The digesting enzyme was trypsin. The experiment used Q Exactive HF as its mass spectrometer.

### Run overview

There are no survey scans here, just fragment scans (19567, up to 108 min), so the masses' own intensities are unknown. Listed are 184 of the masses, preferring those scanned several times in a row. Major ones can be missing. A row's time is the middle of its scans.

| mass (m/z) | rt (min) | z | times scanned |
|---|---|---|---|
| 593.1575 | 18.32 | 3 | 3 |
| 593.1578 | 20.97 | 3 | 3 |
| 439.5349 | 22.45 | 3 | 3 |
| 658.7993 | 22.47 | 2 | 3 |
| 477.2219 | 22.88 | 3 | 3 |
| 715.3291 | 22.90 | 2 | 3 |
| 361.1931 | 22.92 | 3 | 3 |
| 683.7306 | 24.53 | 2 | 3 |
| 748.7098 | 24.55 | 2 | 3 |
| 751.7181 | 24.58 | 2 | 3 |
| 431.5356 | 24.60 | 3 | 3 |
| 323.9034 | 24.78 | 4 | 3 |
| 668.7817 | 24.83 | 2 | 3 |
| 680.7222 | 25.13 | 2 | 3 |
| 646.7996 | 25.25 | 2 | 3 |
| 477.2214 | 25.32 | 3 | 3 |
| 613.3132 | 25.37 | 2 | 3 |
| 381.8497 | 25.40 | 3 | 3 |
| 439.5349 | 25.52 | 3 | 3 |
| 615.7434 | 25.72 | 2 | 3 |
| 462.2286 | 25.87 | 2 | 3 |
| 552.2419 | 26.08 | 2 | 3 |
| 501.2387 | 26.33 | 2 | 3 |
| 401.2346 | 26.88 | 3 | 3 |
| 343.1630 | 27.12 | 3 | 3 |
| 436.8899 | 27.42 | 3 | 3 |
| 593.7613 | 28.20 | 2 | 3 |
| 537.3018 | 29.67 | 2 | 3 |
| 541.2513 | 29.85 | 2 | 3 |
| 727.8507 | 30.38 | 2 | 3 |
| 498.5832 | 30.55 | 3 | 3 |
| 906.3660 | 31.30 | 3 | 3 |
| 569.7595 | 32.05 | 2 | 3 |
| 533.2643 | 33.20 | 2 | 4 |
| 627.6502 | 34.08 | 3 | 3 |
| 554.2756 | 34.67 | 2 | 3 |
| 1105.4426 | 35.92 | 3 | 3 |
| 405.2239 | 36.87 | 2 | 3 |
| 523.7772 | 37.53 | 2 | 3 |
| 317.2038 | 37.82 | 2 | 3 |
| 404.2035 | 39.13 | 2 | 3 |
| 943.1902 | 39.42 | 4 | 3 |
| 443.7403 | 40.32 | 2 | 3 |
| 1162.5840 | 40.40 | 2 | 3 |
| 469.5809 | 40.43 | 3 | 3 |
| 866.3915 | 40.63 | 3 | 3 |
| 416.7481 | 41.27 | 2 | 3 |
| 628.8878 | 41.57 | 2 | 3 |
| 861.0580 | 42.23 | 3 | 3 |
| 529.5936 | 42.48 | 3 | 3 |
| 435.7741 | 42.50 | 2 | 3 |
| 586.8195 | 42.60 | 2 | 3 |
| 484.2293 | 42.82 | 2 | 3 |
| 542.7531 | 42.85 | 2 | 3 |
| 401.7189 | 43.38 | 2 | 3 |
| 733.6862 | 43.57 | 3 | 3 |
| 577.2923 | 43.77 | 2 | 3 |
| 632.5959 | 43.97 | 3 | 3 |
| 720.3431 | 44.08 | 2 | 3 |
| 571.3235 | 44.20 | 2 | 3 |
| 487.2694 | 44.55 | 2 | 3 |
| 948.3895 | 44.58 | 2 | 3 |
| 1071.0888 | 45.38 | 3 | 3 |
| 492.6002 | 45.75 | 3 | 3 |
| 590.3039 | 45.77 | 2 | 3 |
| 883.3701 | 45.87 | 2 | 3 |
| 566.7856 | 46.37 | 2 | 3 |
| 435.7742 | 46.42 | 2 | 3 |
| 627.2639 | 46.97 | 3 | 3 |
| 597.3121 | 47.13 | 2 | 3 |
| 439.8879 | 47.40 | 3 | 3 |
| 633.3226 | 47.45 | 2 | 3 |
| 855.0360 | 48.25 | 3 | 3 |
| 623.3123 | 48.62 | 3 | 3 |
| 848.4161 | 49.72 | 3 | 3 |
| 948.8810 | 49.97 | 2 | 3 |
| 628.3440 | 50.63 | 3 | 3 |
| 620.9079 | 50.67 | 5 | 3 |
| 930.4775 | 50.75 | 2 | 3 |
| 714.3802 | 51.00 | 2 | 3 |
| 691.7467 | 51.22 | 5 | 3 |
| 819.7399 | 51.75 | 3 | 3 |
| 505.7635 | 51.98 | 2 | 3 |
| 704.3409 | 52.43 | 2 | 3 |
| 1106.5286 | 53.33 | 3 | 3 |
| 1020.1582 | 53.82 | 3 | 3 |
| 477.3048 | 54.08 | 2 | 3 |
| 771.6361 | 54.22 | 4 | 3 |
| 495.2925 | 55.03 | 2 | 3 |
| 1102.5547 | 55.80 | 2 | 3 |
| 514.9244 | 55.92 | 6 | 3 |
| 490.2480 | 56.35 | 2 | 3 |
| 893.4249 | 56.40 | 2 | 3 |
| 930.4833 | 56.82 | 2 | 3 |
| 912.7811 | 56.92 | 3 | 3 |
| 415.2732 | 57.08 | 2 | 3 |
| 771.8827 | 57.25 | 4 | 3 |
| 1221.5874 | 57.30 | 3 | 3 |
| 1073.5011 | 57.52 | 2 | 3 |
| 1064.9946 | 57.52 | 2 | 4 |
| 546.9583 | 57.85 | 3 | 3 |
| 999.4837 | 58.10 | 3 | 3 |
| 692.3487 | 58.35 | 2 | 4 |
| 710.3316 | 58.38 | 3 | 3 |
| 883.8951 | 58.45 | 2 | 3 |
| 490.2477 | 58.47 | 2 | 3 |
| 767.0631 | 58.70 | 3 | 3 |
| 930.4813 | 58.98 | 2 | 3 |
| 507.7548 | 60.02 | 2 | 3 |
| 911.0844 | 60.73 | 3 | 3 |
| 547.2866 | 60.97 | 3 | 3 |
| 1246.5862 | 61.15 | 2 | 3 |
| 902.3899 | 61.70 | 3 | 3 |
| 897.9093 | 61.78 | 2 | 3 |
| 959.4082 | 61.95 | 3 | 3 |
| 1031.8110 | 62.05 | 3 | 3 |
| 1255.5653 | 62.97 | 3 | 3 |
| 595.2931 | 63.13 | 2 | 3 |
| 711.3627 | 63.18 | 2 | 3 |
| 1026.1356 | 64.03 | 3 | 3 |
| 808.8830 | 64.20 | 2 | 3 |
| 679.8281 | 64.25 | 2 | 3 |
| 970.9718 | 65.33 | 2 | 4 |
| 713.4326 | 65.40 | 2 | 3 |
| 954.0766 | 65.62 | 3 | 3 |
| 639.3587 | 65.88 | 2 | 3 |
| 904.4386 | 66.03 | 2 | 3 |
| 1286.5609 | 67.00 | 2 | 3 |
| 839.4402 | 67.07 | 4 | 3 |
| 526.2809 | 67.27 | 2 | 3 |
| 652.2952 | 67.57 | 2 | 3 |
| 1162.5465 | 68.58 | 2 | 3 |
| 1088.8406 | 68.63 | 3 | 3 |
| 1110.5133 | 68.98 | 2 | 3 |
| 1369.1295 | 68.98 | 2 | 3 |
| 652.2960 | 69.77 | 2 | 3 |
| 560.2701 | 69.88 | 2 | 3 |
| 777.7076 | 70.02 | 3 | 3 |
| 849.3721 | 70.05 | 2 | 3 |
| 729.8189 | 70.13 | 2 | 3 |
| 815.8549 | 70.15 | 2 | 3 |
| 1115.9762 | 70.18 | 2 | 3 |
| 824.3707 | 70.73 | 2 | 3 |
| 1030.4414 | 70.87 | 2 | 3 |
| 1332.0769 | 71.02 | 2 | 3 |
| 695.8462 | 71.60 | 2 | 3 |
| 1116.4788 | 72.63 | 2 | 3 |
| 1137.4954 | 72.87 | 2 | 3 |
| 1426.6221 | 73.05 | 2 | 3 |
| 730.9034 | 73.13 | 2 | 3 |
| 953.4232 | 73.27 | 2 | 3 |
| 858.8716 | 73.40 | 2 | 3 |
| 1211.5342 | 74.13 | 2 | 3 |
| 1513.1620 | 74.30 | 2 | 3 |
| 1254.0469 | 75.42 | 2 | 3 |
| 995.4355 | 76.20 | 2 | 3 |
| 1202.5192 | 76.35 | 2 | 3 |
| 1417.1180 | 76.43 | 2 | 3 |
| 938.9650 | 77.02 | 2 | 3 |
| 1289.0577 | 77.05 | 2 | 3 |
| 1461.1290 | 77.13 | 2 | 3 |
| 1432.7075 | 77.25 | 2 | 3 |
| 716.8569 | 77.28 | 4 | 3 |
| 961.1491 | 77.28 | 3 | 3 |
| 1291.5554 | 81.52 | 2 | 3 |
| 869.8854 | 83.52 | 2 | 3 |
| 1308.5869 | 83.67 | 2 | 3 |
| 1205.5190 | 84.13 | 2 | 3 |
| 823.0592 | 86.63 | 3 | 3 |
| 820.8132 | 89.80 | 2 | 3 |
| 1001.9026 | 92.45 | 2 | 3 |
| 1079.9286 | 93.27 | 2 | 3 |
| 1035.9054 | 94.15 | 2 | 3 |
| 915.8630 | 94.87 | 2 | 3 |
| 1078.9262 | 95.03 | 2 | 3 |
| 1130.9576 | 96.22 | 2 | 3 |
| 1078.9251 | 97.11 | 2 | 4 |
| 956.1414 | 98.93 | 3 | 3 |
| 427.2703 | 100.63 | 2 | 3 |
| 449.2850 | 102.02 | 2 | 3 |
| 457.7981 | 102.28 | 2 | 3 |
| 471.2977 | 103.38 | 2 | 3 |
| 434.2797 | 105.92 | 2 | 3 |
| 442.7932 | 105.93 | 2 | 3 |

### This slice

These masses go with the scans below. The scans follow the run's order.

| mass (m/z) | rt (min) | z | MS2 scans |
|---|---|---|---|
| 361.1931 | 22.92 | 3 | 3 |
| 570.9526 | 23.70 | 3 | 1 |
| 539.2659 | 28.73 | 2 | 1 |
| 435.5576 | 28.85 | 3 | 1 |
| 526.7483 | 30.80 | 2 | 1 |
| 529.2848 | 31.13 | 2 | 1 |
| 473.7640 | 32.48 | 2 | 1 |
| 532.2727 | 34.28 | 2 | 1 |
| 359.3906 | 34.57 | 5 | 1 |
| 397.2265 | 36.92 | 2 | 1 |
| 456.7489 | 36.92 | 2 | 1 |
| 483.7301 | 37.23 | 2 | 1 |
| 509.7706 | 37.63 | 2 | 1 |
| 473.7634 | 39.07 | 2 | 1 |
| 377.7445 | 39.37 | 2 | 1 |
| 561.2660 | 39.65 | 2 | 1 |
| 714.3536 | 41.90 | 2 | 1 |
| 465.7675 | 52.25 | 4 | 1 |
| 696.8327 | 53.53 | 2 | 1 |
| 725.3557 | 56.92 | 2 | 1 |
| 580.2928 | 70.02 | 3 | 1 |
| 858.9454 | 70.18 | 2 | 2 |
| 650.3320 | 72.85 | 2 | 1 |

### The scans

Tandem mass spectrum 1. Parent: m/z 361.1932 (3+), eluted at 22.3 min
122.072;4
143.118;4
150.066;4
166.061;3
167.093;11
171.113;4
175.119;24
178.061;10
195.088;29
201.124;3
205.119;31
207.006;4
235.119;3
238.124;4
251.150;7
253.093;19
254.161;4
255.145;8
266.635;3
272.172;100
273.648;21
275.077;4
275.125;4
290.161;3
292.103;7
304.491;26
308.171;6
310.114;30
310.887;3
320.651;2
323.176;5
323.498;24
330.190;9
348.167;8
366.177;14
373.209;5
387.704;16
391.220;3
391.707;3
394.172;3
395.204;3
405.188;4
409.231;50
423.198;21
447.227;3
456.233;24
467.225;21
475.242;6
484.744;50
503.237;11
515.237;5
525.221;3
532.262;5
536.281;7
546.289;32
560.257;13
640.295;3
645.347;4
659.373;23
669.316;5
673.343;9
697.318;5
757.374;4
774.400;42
Putative peptide: LGHDIHHPR
Assignment confidence: firm, 99%
Fragment annotation: 143.118 a2, 167.093 int(GH-CO), 171.113 b2, 175.119 y1, 195.088 int(GH), 205.119 y3^2, 235.119 int(HP), 251.150 int(IH), 253.093 int(HD), 254.161 y2-H2O, 255.145 y2-NH3, 272.172 y2, 273.648 y4^2, 275.125 int(HH), 290.161 b3-H2O, 304.491 y7^3, 308.171 b3, 310.114 int(GHD), 323.498 y8^3, 330.190 y5^2, 366.177 int(HDI), 387.704 y6^2, 391.220 y3-H2O, 395.204 a4, 405.188 b4-H2O, 409.231 y3, 423.198 b4, 447.227 y7-H2O^2, 456.233 y7^2, 484.744 y8^2, 503.237 int(HDIH), 536.281 b5, 546.289 y4, 645.347 a6, 659.373 y5, 673.343 b6, 757.374 y6-NH3, 774.400 y6

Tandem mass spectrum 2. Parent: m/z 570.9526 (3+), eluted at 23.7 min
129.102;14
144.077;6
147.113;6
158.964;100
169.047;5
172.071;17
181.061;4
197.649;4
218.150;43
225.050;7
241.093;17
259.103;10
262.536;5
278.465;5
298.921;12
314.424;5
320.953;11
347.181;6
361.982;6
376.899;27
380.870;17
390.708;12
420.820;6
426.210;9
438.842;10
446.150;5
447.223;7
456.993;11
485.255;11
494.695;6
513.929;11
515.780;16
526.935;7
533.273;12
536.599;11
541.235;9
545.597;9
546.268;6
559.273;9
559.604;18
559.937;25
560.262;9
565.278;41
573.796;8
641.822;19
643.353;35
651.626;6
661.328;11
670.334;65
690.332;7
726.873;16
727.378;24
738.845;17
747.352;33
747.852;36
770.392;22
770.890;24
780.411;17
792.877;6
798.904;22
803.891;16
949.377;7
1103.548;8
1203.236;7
Putative peptide: NGSLGHDIHHPRGDAK
Assignment confidence: firm, 99%
Fragment annotation: 129.102 y1-H2O, 144.077 a2, 147.113 y1, 172.071 b2, 218.150 y2, 241.093 b3-H2O, 259.103 b3, 390.708 y7^2, 426.210 int(PRGD), 513.929 y14^3, 515.780 y9^2, 565.278 parent-NH3^3, 641.822 y11^2, 643.353 y6, 661.328 b12^2, 670.334 y12^2, 726.873 y13^2, 727.378 y13^2+i, 738.845 b14-NH3^2, 747.352 b14^2, 747.852 b14^2+i, 770.392 y14^2, 770.890 y14^2+i, 780.411 y7, 798.904 y15^2

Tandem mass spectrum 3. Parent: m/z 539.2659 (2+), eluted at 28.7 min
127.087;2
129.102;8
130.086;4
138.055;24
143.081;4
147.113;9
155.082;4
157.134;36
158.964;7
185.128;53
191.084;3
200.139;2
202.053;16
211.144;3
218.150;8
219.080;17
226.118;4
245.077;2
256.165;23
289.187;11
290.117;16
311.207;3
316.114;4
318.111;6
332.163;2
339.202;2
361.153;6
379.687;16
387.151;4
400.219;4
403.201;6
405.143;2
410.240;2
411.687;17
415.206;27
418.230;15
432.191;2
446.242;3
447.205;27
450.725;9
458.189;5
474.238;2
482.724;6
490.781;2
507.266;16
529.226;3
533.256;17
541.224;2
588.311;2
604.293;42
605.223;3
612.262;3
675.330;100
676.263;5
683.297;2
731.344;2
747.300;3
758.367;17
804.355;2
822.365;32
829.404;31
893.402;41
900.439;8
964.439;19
Putative peptide: LAAM[Oxidation]AADEAAK
Assignment confidence: firm, 99%
Fragment annotation: 129.102 y1-H2O, 130.086 y1-NH3, 143.081 int(AA), 147.113 y1, 157.134 a2, 185.128 b2, 191.084 int(AM[Oxidation]-CO), 200.139 y2-H2O, 218.150 y2, 219.080 int(AM[Oxidation]), 245.077 int(DE), 256.165 b3, 289.187 y3, 290.117 int(AAM[Oxidation]), 316.114 int(ADE), 339.202 b4-CH4SO, 361.153 int(AAM[Oxidation]A), 379.687 y8-CH4SO^2, 387.151 int(AADE), 400.219 y4-H2O, 403.201 b4, 405.143 int(M[Oxidation]AAD), 410.240 b5-CH4SO, 411.687 y8^2, 415.206 y9-CH4SO^2, 418.230 y4, 446.242 a5, 447.205 y9^2, 450.725 y10-CH4SO^2, 474.238 b5, 482.724 y10^2, 507.266 parent-CH4SO^2, 533.256 y5, 604.293 y6, 675.330 y7, 758.367 y8-CH4SO, 804.355 y8-H2O, 822.365 y8, 829.404 y9-CH4SO, 893.402 y9, 900.439 y10-CH4SO, 964.439 y10

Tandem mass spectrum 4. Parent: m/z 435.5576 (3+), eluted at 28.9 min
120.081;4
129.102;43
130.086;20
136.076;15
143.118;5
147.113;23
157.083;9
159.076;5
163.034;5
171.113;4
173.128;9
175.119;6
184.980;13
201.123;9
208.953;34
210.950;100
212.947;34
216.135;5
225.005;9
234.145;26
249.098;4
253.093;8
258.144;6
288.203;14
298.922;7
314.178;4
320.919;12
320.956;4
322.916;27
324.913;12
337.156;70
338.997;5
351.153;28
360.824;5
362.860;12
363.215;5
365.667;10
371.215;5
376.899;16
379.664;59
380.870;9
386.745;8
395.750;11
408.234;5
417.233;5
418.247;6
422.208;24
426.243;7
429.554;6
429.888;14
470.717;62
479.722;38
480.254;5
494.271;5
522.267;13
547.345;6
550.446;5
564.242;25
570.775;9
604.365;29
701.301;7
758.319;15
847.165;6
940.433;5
Putative peptide: YRDEHGISISK
Assignment confidence: firm, 99%
Fragment annotation: 129.102 y1-H2O, 130.086 y1-NH3, 136.076 imm Y, 147.113 y1, 216.135 y2-H2O, 234.145 y2, 258.144 int(GIS), 351.153 b5^2, 371.215 y7^2, 379.664 b6^2, 417.233 y4-NH3, 429.554 parent-H2O^3, 470.717 b8-H2O^2, 479.722 b8^2, 547.345 y5, 564.242 b4, 570.775 b10-H2O^2, 604.365 y6, 701.301 b5, 758.319 b6, 940.433 b8-H2O

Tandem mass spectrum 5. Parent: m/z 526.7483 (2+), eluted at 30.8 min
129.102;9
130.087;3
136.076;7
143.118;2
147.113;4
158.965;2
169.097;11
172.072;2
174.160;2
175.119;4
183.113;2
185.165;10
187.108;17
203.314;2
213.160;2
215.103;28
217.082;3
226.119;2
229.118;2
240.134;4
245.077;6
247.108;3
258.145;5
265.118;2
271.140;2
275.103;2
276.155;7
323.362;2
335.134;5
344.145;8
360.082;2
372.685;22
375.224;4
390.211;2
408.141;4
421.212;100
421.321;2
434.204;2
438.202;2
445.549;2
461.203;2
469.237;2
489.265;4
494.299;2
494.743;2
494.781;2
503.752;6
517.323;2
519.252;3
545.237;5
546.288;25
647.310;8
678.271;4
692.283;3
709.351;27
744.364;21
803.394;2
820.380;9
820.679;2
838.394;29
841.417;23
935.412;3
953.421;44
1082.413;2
Putative peptide: VDEYGNVEK
Assignment confidence: firm, 99%
Fragment annotation: 129.102 y1-H2O, 130.087 y1-NH3, 136.076 imm Y, 147.113 y1, 172.072 int(GN), 187.108 a2, 215.103 b2, 217.082 int(DE-CO), 229.118 int(VE), 245.077 int(DE), 258.145 y2-H2O, 271.140 int(GNV), 276.155 y2, 335.134 int(YGN), 344.145 b3, 375.224 y3, 408.141 int(DEY), 434.204 int(YGNV), 489.265 y4, 546.288 y5, 678.271 b6, 709.351 y6, 820.380 y7-H2O, 838.394 y7, 935.412 y8-H2O, 953.421 y8

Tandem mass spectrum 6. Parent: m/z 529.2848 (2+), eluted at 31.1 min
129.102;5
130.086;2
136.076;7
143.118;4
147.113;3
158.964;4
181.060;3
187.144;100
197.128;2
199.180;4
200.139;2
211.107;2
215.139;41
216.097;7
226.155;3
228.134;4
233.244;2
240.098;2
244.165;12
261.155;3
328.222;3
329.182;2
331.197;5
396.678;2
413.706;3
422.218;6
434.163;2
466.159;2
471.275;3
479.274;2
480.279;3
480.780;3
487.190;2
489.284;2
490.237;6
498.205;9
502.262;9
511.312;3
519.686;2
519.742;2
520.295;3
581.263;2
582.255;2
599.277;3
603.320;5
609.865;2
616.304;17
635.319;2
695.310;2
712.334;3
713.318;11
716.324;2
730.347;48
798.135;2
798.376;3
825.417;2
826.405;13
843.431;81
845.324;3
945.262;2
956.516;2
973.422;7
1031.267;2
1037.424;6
Putative peptide: TLLNNGNSPK
Assignment confidence: firm, 99%
Fragment annotation: 129.102 y1-H2O, 130.086 y1-NH3, 147.113 y1, 187.144 a2, 197.128 b2-H2O, 200.139 int(LN-CO), 215.139 b2, 226.155 y2-H2O, 228.134 int(LN), 244.165 y2, 328.222 b3, 331.197 y3, 413.706 y8-NH3^2, 422.218 y8^2, 502.262 y5, 599.277 y6-NH3, 616.304 y6, 712.334 y7-H2O, 713.318 y7-NH3, 730.347 y7, 825.417 y8-H2O, 826.405 y8-NH3, 843.431 y8, 956.516 y9

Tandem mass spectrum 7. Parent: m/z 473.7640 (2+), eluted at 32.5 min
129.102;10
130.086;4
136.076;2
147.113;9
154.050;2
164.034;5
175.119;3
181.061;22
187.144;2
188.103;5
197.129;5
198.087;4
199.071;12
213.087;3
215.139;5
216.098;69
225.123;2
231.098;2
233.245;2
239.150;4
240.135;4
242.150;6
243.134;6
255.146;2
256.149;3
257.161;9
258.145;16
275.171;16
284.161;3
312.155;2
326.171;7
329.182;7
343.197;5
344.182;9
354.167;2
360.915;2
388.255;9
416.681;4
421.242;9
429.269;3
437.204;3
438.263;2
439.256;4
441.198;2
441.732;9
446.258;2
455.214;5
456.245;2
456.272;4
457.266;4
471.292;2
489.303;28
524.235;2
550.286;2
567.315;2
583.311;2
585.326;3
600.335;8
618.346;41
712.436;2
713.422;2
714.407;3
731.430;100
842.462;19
Putative peptide: SQLETLQK
Assignment confidence: firm, 99%
Fragment annotation: 129.102 y1-H2O, 130.086 y1-NH3, 147.113 y1, 187.144 int(TL-CO), 188.103 a2, 197.129 int(TL-H2O), 198.087 b2-H2O, 199.071 b2-NH3, 213.087 int(ET-H2O), 215.139 int(TL), 216.098 b2, 225.123 int(LE-H2O), 231.098 int(ET), 242.150 int(QL), 243.134 int(LE), 257.161 y2-H2O, 258.145 y2-NH3, 275.171 y2, 312.155 b3-NH3, 326.171 int(LET-H2O), 329.182 b3, 343.197 int(TLQ), 344.182 int(LET), 388.255 y3, 421.242 y7-H2O^2, 441.198 b4-NH3, 457.266 int(LETL), 471.292 y4-H2O, 489.303 y4, 600.335 y5-H2O, 618.346 y5, 713.422 y6-H2O, 714.407 y6-NH3, 731.430 y6, 842.462 y7-NH3

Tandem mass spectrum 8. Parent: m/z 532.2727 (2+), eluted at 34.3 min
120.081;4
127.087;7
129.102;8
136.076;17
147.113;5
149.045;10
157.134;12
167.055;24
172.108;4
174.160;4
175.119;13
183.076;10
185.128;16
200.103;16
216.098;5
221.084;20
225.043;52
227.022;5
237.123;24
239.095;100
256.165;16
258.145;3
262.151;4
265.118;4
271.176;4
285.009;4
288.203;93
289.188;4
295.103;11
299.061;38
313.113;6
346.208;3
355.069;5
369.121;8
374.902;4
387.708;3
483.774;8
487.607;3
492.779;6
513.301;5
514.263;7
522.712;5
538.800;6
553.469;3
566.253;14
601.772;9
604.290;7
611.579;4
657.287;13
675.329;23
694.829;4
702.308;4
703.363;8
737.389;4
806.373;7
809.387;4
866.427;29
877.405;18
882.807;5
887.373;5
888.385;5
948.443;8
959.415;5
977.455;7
Putative peptide: LAAMAADEAAK picked at isotope +2
Assignment confidence: good, 90%
Fragment annotation: 129.102 y1-H2O, 147.113 y1, 157.134 a2, 185.128 b2, 256.165 b3, 271.176 y3-H2O, 289.188 y3, 604.290 y6, 675.329 y7, 806.373 y8, 877.405 y9, 948.443 y10

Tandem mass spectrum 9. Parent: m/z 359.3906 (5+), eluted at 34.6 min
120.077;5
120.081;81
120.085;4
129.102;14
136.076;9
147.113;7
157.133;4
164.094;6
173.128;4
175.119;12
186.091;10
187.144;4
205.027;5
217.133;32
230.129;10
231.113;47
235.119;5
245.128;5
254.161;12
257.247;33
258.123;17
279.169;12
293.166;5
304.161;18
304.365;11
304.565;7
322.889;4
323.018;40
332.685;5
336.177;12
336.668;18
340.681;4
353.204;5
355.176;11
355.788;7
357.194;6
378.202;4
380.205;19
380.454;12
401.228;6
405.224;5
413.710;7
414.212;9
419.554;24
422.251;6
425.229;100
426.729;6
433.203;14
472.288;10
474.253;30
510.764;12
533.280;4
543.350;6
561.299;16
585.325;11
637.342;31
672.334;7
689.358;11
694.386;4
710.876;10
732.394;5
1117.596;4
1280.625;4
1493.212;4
Putative peptide: QFPFPRPPHQKEER
Assignment confidence: firm, 99%
Fragment annotation: 120.081 imm F, 175.119 y1, 217.133 int(FP-CO), 235.119 int(PH), 245.128 int(FP), 254.161 int(PR), 258.123 b2-H2O, 304.161 y2, 304.365 y12^5, 304.565 y12^5+i, 336.177 y5-H2O^2, 336.668 y5-NH3^2, 355.176 b3-H2O, 355.788 parent-H2O^5, 378.202 b6-H2O^2, 401.228 int(FPR), 413.710 y6^2, 425.229 y10^3, 426.729 b7-H2O^2, 433.203 y3, 474.253 y11^3, 510.764 y8^2, 561.299 y4, 585.325 int(PRPPH), 637.342 y10^2, 672.334 y5-NH3, 689.358 y5, 710.876 y11^2

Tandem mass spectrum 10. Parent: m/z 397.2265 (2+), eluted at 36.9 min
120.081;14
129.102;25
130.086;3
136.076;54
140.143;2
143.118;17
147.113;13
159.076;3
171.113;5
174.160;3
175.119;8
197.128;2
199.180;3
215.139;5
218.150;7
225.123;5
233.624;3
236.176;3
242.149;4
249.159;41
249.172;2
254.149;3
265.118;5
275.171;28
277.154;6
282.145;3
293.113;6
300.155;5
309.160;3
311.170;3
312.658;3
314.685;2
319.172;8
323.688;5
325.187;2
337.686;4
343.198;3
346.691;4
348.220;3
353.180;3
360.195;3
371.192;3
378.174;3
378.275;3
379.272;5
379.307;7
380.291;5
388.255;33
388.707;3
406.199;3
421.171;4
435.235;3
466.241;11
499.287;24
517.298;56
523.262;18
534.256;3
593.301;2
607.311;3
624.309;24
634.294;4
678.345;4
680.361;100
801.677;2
Putative peptide: IYELGAK
Assignment confidence: firm, 99%
Fragment annotation: 129.102 y1-H2O, 130.086 y1-NH3, 136.076 imm Y, 143.118 int(LG-CO), 147.113 y1, 171.113 int(LG), 218.150 y2, 242.149 int(LGA), 249.159 a2, 265.118 int(YE-CO), 275.171 y3, 277.154 b2, 282.145 int(ELG-H2O), 293.113 int(YE), 300.155 int(ELG), 371.192 int(ELGA), 388.255 y4, 406.199 b3, 499.287 y5-H2O, 517.298 y5, 680.361 y6

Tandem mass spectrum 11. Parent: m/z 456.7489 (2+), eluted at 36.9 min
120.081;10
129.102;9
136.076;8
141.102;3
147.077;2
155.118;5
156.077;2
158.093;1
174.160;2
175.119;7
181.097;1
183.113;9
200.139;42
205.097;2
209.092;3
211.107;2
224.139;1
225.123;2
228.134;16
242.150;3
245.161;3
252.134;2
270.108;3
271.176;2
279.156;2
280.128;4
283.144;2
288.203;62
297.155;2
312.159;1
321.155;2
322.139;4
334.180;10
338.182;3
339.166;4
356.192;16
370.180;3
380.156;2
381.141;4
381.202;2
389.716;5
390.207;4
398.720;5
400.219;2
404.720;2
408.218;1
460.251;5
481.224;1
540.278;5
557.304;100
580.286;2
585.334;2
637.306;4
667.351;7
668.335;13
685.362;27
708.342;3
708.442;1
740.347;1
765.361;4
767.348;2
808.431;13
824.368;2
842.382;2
Putative peptide: NLQPGDLR
Assignment confidence: firm, 99%
Fragment annotation: 158.093 y1-NH3, 175.119 y1, 200.139 a2, 211.107 b2-NH3, 228.134 b2, 242.150 int(LQ), 270.108 int(PGD), 271.176 y2-NH3, 279.156 y5^2, 288.203 y2, 334.180 y6-H2O^2, 338.182 b3-H2O, 339.166 b3-NH3, 356.192 b3, 460.251 y4, 540.278 y5-NH3, 557.304 y5, 667.351 y6-H2O, 668.335 y6-NH3, 685.362 y6

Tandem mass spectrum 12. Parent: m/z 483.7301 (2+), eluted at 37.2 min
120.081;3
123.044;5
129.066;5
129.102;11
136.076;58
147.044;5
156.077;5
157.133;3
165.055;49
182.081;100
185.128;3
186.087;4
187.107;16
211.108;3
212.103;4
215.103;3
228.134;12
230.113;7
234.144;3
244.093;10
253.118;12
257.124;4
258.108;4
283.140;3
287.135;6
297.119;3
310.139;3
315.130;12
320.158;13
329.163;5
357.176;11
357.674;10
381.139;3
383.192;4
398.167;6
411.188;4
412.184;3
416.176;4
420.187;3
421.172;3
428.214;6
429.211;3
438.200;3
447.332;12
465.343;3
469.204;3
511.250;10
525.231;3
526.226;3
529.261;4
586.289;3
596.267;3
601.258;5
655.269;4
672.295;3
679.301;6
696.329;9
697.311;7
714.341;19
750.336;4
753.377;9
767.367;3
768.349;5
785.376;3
Putative peptide: INEATQGAY
Assignment confidence: firm, 99%
Fragment annotation: 129.066 int(GA), 136.076 imm Y, 182.081 y1, 186.087 int(QG), 211.108 b2-NH3, 212.103 int(TQ-H2O), 228.134 b2, 230.113 int(TQ), 244.093 int(NE), 253.118 y2, 257.124 int(QGA), 287.135 int(TQG), 297.119 int(NEA-H2O), 310.139 y3, 315.130 int(NEA), 357.176 b3, 411.188 b4-NH3, 416.176 int(NEAT), 420.187 y4-H2O, 421.172 y4-NH3, 428.214 b4, 438.200 y4, 511.250 b5-H2O, 529.261 b5, 696.329 b7-H2O, 697.311 b7-NH3, 714.341 b7, 767.367 b8-H2O, 768.349 b8-NH3, 785.376 b8

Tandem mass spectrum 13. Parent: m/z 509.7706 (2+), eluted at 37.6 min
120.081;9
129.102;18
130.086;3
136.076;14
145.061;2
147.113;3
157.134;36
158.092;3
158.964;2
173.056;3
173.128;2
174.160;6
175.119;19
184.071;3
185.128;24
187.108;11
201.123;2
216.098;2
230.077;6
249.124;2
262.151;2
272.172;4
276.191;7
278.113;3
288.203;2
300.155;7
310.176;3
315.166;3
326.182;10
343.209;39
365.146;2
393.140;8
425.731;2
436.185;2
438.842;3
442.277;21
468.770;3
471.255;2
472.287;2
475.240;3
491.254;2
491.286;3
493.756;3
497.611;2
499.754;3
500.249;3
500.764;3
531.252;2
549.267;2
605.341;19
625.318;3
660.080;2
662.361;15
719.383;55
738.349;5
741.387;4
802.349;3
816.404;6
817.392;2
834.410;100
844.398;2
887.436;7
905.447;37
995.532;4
Putative peptide: LADMATQIR
Assignment confidence: fair, 75%
Fragment annotation: 157.134 a2, 158.092 y1-NH3, 175.119 y1, 185.128 b2, 288.203 y2, 300.155 b3, 500.764 parent-H2O^2, 719.383 y6, 816.404 y7-H2O, 817.392 y7-NH3, 834.410 y7, 887.436 y8-H2O, 905.447 y8

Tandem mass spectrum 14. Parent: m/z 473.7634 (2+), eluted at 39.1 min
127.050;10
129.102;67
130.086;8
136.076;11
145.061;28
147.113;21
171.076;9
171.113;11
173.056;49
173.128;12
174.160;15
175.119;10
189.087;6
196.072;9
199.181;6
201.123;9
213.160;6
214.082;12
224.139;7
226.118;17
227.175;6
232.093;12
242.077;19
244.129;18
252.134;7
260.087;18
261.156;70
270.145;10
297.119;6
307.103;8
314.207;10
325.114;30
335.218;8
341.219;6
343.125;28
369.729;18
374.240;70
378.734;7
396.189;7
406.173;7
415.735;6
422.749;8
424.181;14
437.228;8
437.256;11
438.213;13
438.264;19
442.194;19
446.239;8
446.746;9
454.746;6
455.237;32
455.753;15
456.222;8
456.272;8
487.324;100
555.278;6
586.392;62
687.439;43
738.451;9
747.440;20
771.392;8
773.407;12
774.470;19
Putative peptide: DGSTVILNK
Assignment confidence: firm, 99%
Fragment annotation: 129.102 y1-H2O, 130.086 y1-NH3, 145.061 a2, 147.113 y1, 171.076 int(ST-H2O), 173.056 b2, 173.128 int(TV-CO), 189.087 int(ST), 199.181 int(IL-CO), 201.123 int(TV), 213.160 int(VI), 227.175 int(IL), 232.093 a3, 242.077 b3-H2O, 244.129 y2-NH3, 260.087 b3, 261.156 y2, 314.207 int(TVI), 335.218 y6-H2O^2, 341.219 int(ILN), 343.125 b4-H2O, 374.240 y3, 378.734 y7-H2O^2, 442.194 b5-H2O, 487.324 y4, 555.278 b6-H2O, 586.392 y5, 687.439 y6, 774.470 y7

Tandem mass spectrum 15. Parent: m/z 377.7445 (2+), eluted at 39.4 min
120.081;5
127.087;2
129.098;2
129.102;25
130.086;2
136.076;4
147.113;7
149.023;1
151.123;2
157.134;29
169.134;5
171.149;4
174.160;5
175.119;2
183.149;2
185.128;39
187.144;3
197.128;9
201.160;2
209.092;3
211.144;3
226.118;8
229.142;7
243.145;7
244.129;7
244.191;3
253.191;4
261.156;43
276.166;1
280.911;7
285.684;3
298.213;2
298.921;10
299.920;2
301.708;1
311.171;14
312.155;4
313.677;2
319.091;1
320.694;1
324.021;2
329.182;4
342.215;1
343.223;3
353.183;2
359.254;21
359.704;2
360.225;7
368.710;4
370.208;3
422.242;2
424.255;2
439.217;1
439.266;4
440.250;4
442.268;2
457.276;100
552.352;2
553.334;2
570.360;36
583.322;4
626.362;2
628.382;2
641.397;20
Putative peptide: LAIPVNK
Assignment confidence: firm, 99%
Fragment annotation: 129.102 y1-H2O, 130.086 y1-NH3, 147.113 y1, 157.134 a2, 169.134 int(PV-CO), 183.149 int(IP-CO), 185.128 b2, 197.128 int(PV), 211.144 int(IP), 229.142 y4^2, 243.145 y2-H2O, 244.129 y2-NH3, 261.156 y2, 285.684 y5^2, 298.213 b3, 311.171 int(PVN), 342.215 y3-H2O, 360.225 y3, 424.255 int(IPVN), 439.266 y4-H2O, 440.250 y4-NH3, 457.276 y4, 553.334 y5-NH3, 570.360 y5, 641.397 y6

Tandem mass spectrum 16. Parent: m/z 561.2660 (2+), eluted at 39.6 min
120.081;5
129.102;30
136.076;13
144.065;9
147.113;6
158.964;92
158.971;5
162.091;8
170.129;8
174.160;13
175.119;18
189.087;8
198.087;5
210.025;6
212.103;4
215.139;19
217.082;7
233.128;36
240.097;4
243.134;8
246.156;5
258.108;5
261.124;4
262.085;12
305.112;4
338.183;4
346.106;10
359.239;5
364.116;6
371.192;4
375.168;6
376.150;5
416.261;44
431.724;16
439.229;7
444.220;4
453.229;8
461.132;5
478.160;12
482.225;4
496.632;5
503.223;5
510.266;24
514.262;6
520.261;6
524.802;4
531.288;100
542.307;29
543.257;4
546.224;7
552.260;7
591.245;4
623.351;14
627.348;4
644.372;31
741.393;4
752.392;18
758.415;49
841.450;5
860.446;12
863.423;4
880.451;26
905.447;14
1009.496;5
Putative peptide: DTM[Oxidation]NIN[Deamidated]GLAR
Assignment confidence: firm, 99%
Fragment annotation: 175.119 y1, 189.087 a2, 217.082 b2, 246.156 y2, 262.085 int(M[Oxidation]N), 346.106 b3-H2O, 359.239 y3, 364.116 b3, 375.168 int(M[Oxidation]NI), 416.261 y4, 453.229 y8^2, 461.132 b4-NH3, 478.160 b4, 514.262 y5-NH3, 531.288 y5, 552.260 parent-H2O^2, 591.245 b5, 627.348 y6-NH3, 644.372 y6, 741.393 y7-NH3, 758.415 y7, 841.450 y8-CH4SO, 905.447 y8

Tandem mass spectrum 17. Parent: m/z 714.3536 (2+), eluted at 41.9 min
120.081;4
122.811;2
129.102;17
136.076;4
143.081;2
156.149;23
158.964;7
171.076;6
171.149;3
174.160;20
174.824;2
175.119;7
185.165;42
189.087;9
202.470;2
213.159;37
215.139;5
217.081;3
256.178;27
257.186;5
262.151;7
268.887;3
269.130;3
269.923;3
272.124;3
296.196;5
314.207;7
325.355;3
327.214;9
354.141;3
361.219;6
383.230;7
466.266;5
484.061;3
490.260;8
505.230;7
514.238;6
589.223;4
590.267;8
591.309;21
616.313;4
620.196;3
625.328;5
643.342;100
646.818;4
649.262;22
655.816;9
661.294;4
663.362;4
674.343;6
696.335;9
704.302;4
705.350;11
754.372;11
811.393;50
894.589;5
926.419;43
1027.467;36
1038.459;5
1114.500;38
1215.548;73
Putative peptide: VLTSTDGYTEVSR
Assignment confidence: firm, 99%
Fragment annotation: 136.076 imm Y, 171.076 int(TS-H2O), 175.119 y1, 185.165 a2, 189.087 int(TS), 213.159 b2, 215.139 int(LT), 217.081 int(TD), 262.151 y2, 296.196 b3-H2O, 314.207 b3, 361.219 y3, 383.230 b4-H2O, 490.260 y4, 505.230 y9-H2O^2, 514.238 y9^2, 591.309 y5, 655.816 y12-H2O^2, 705.350 parent-H2O^2, 754.372 y6, 811.393 y7, 926.419 y8, 1027.467 y9, 1114.500 y10, 1215.548 y11

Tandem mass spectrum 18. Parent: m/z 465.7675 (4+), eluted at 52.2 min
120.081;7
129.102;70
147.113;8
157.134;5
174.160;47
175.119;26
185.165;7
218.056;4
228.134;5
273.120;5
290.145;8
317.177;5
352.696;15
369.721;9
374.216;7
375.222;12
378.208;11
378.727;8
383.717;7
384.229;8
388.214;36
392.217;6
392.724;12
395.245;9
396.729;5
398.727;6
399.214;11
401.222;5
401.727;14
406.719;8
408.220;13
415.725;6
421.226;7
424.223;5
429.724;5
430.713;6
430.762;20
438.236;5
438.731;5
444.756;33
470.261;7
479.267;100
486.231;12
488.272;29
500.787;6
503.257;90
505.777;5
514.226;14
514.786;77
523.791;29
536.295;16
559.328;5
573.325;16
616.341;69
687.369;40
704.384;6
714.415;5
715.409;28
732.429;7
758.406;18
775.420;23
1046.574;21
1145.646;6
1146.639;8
Putative peptide: ERHLPAAISAVVINVDR
Assignment confidence: firm, 99%
Fragment annotation: 175.119 y1, 228.134 int(IN), 273.120 y2-NH3, 290.145 y2, 317.177 b5^2, 352.696 b6^2, 388.214 b7^2, 444.756 b8^2, 479.267 b9-H2O^2, 486.231 y4-NH3, 488.272 b9^2, 503.257 y4, 514.786 b10-H2O^2, 523.791 b10^2, 536.295 b4, 573.325 b11^2, 616.341 y5, 704.384 b6, 715.409 y6, 775.420 b7, 1046.574 b10, 1145.646 b11

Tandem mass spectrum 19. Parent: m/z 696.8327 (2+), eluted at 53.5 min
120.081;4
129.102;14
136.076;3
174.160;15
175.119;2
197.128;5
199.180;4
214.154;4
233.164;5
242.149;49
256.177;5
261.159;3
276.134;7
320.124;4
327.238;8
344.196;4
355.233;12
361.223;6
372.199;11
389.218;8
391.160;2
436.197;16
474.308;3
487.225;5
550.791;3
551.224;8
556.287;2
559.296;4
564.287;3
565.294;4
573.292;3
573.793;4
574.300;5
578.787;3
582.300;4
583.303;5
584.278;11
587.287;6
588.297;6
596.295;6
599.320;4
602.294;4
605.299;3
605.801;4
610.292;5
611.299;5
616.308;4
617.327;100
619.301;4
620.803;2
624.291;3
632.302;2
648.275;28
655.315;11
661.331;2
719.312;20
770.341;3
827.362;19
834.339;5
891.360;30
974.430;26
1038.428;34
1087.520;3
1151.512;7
Putative peptide: GAIIFGDAPN[Deamidated]NM[Oxidation]R
Assignment confidence: firm, 98%
Fragment annotation: 120.081 imm F, 175.119 y1, 214.154 a3, 242.149 b3, 320.124 int(FGD), 327.238 a4, 355.233 b4, 372.199 y3-CH4SO, 391.160 int(FGDA), 436.197 y3, 487.225 y4-CH4SO, 551.224 y4, 584.278 y5-CH4SO, 624.291 y11-NH3^2, 648.275 y5, 655.315 y6-CH4SO, 719.312 y6, 770.341 y7-CH4SO, 827.362 y8-CH4SO, 834.339 y7, 891.360 y8, 974.430 y9-CH4SO, 1038.428 y9, 1087.520 y10-CH4SO, 1151.512 y10

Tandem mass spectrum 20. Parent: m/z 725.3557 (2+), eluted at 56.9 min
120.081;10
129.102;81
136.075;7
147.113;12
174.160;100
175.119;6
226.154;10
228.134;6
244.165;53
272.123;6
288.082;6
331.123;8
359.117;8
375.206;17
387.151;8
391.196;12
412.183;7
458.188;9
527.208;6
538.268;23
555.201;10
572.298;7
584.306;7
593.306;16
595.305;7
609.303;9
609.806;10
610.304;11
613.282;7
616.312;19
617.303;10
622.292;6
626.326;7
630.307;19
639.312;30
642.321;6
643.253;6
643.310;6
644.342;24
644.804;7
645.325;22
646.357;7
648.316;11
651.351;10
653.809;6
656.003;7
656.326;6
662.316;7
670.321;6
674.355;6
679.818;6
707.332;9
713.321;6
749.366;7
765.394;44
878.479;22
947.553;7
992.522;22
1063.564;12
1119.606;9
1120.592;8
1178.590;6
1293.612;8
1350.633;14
Putative peptide: VGDDANINIYMPK
Assignment confidence: firm, 99%
Fragment annotation: 129.102 a2, 136.075 imm Y, 147.113 y1, 226.154 y2-H2O, 228.134 int(NI), 244.165 y2, 272.123 b3, 288.082 int(GDD), 359.117 int(GDDA), 375.206 y3, 387.151 b4, 391.196 int(NIY), 458.188 b5, 538.268 y4, 555.201 b6-NH3, 651.351 y5, 765.394 y6, 878.479 y7, 992.522 y8, 1063.564 y9, 1178.590 y10, 1293.612 y11, 1350.633 y12

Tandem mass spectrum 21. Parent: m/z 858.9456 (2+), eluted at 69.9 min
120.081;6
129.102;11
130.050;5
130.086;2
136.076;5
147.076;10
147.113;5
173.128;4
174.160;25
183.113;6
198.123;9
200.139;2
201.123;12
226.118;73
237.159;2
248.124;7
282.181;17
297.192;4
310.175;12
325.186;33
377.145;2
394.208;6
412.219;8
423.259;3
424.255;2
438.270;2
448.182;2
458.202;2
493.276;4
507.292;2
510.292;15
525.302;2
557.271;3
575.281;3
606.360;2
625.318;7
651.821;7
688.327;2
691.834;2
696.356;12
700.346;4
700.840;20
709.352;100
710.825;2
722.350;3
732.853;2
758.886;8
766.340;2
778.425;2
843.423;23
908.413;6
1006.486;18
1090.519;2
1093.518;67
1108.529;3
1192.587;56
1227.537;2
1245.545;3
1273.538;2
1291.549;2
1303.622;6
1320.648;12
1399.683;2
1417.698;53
Putative peptide: LSVPQVSYFADSLYK
Assignment confidence: firm, 99%
Fragment annotation: 120.081 imm F, 129.102 y1-H2O, 130.086 y1-NH3, 136.076 imm Y, 147.113 y1, 173.128 a2, 183.113 b2-H2O, 198.123 int(PQ-CO), 201.123 b2, 226.118 int(PQ), 282.181 b3-H2O, 310.175 y2, 325.186 int(VPQ), 412.219 int(SVPQ), 423.259 y3, 424.255 int(VPQV), 507.292 b5-H2O, 510.292 y4, 525.302 b5, 575.281 int(PQVSY), 606.360 b6-H2O, 625.318 y5, 651.821 y11-H2O^2, 696.356 y6, 700.346 y12-H2O^2, 700.840 y12-NH3^2, 709.352 y12^2, 722.350 int(PQVSYF), 758.886 y13^2, 843.423 y7, 1006.486 y8, 1093.518 y9, 1192.587 y10, 1303.622 y11-NH3, 1320.648 y11, 1399.683 y12-H2O, 1417.698 y12

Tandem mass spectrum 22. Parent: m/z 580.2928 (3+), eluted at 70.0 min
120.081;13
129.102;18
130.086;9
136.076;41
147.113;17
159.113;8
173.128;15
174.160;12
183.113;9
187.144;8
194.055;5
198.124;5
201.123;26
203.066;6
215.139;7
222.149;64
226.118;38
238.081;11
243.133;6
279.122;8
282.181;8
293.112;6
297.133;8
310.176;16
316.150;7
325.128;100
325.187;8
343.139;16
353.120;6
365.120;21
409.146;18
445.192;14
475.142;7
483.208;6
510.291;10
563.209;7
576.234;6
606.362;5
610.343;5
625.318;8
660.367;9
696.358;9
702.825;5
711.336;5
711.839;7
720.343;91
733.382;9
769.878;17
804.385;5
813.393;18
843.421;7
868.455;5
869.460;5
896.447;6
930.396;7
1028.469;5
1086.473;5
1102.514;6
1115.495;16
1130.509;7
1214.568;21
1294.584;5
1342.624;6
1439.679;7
Putative peptide: not identified

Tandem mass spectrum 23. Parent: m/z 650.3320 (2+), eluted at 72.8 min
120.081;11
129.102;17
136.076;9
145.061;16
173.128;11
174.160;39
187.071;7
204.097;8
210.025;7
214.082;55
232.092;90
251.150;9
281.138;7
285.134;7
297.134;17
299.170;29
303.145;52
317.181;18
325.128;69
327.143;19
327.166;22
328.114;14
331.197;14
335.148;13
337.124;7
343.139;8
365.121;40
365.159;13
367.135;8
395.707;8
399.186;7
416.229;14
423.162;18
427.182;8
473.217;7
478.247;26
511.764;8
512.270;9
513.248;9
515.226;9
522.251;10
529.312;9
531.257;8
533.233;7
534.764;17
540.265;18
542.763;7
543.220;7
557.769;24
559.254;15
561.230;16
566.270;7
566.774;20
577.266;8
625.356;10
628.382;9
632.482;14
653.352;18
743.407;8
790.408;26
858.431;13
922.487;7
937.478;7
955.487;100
Putative peptide: SGSLPDDVLLHF
Assignment confidence: firm, 99%
Fragment annotation: 120.081 imm F, 145.061 b2, 204.097 a3, 214.082 b3-H2O, 232.092 b3, 285.134 y2-H2O, 303.145 y2, 327.166 b4-H2O, 328.114 int(PDD), 416.229 y3, 427.182 int(PDDV), 478.247 y8^2, 529.312 y4, 540.265 int(PDDVL), 628.382 y5, 653.352 int(PDDVLL), 743.407 y6, 858.431 y7, 937.478 y8-H2O, 955.487 y8

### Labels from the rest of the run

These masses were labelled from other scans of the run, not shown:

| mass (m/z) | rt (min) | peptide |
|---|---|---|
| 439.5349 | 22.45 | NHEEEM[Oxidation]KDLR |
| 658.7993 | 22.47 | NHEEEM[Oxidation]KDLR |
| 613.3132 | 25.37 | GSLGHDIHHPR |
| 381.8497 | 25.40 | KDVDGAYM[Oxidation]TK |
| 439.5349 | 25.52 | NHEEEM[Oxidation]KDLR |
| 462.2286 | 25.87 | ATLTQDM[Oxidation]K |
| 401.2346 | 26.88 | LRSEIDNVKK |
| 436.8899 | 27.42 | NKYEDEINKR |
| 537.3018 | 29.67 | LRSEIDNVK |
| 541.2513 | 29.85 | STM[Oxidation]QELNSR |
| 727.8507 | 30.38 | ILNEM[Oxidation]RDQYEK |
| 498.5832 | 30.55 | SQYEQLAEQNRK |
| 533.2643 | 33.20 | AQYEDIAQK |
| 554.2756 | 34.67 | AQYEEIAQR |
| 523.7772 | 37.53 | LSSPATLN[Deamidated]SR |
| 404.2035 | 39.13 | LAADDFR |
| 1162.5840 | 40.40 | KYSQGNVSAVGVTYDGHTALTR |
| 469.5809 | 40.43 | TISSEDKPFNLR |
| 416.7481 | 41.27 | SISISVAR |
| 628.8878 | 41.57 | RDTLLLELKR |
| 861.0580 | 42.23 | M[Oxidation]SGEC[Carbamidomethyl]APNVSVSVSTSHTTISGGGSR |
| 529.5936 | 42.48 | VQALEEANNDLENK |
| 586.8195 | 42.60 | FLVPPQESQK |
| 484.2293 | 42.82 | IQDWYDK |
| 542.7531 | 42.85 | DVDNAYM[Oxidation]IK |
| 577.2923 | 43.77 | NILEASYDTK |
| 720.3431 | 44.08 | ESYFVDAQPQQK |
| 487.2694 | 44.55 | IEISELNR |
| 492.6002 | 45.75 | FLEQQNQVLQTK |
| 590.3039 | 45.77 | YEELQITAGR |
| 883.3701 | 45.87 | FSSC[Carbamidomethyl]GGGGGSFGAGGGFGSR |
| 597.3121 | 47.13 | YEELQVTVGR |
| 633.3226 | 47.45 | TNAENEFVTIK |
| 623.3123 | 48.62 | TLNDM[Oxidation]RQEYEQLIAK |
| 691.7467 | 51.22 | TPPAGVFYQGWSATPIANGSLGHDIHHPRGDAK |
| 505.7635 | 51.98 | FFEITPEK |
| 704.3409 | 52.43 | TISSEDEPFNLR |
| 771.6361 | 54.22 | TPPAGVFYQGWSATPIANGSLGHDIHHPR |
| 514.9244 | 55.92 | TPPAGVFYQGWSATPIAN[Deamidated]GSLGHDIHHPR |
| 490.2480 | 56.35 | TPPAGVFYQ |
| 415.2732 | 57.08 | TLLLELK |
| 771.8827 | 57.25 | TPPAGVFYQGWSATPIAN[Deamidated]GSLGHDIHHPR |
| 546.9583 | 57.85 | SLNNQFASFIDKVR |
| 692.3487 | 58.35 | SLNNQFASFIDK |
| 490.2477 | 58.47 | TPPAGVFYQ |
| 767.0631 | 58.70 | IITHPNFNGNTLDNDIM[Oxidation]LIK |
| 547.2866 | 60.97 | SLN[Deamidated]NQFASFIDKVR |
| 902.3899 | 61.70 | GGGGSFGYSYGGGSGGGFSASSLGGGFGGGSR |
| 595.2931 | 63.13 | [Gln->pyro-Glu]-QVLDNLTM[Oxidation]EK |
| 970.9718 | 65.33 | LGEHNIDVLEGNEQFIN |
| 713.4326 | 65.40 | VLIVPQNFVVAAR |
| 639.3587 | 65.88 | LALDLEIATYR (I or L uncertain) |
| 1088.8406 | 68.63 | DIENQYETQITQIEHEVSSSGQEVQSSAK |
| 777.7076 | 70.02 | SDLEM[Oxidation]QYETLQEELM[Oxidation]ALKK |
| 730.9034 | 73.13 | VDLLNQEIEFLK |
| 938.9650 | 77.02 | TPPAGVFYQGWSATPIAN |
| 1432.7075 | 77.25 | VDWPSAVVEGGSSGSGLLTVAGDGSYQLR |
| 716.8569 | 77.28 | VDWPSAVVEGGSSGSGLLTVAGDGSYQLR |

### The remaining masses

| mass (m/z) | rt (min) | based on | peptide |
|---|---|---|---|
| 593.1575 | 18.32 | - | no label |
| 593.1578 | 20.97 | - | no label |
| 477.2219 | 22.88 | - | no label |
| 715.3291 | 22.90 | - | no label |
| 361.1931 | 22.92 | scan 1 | LGHDIHHPR |
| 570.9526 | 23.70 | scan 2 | NGSLGHDIHHPRGDAK |
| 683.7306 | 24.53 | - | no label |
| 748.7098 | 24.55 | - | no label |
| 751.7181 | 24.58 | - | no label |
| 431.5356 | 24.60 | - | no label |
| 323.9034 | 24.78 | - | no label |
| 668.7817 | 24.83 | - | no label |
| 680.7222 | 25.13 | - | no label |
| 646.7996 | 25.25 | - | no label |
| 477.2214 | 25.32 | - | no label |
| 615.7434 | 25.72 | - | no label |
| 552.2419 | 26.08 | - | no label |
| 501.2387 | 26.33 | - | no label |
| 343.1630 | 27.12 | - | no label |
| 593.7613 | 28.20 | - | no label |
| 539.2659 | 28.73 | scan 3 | LAAM[Oxidation]AADEAAK |
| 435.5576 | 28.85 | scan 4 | YRDEHGISISK |
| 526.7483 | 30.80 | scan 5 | VDEYGNVEK |
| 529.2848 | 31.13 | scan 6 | TLLNNGNSPK |
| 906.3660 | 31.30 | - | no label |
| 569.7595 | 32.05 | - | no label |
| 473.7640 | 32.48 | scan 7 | SQLETLQK |
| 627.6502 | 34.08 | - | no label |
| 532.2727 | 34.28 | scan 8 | LAAMAADEAAK picked at isotope +2 |
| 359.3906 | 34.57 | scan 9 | QFPFPRPPHQKEER |
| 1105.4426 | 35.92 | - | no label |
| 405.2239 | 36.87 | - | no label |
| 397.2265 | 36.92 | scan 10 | IYELGAK |
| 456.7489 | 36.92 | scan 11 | NLQPGDLR |
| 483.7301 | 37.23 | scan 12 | INEATQGAY |
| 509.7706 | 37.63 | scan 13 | LADMATQIR (uncertain) |
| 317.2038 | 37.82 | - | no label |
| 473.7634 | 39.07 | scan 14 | DGSTVILNK |
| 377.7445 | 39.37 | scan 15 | LAIPVNK |
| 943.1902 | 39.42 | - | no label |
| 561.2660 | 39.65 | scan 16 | DTM[Oxidation]NIN[Deamidated]GLAR |
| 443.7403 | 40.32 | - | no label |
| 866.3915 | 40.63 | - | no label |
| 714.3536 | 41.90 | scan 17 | VLTSTDGYTEVSR |
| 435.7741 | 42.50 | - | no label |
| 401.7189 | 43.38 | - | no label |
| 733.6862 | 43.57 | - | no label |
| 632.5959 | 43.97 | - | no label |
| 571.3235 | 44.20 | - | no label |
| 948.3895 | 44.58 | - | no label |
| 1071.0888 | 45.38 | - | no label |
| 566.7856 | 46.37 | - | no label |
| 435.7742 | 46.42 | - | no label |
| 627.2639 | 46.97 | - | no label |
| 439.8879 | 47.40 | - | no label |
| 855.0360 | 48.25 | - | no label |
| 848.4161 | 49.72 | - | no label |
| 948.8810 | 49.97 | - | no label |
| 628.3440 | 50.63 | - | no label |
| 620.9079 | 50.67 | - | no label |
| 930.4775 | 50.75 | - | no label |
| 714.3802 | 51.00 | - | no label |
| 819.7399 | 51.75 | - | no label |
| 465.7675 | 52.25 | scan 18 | ERHLPAAISAVVINVDR |
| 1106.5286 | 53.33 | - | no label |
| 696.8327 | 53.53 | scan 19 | GAIIFGDAPN[Deamidated]NM[Oxidation]R |
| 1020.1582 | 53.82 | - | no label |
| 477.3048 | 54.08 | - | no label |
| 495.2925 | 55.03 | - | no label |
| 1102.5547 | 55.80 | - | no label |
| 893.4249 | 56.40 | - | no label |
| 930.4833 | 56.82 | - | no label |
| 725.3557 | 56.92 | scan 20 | VGDDANINIYMPK |
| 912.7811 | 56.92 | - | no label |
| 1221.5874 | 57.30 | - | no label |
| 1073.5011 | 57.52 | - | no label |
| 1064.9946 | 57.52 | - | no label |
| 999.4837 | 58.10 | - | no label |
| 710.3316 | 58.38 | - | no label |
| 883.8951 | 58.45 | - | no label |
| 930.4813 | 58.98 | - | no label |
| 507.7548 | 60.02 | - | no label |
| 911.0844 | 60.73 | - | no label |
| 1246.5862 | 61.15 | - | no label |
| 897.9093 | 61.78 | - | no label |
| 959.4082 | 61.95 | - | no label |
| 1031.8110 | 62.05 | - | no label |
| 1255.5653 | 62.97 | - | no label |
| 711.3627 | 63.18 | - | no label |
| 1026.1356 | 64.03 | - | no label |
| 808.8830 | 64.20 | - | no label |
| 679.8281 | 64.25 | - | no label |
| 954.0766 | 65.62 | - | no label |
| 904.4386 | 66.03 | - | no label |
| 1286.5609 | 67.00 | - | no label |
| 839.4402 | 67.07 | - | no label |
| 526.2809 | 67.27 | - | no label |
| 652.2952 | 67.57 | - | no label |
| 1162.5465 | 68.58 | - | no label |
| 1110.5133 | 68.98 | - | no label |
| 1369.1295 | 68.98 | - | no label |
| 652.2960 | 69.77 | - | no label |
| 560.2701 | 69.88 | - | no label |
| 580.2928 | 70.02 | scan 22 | no label |
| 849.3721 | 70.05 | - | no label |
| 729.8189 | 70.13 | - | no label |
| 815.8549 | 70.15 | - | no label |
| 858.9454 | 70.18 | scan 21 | LSVPQVSYFADSLYK |
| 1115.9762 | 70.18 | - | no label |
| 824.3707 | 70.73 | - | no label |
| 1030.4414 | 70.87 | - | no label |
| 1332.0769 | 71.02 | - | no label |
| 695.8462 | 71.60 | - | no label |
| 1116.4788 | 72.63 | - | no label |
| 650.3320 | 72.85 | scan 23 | SGSLPDDVLLHF |
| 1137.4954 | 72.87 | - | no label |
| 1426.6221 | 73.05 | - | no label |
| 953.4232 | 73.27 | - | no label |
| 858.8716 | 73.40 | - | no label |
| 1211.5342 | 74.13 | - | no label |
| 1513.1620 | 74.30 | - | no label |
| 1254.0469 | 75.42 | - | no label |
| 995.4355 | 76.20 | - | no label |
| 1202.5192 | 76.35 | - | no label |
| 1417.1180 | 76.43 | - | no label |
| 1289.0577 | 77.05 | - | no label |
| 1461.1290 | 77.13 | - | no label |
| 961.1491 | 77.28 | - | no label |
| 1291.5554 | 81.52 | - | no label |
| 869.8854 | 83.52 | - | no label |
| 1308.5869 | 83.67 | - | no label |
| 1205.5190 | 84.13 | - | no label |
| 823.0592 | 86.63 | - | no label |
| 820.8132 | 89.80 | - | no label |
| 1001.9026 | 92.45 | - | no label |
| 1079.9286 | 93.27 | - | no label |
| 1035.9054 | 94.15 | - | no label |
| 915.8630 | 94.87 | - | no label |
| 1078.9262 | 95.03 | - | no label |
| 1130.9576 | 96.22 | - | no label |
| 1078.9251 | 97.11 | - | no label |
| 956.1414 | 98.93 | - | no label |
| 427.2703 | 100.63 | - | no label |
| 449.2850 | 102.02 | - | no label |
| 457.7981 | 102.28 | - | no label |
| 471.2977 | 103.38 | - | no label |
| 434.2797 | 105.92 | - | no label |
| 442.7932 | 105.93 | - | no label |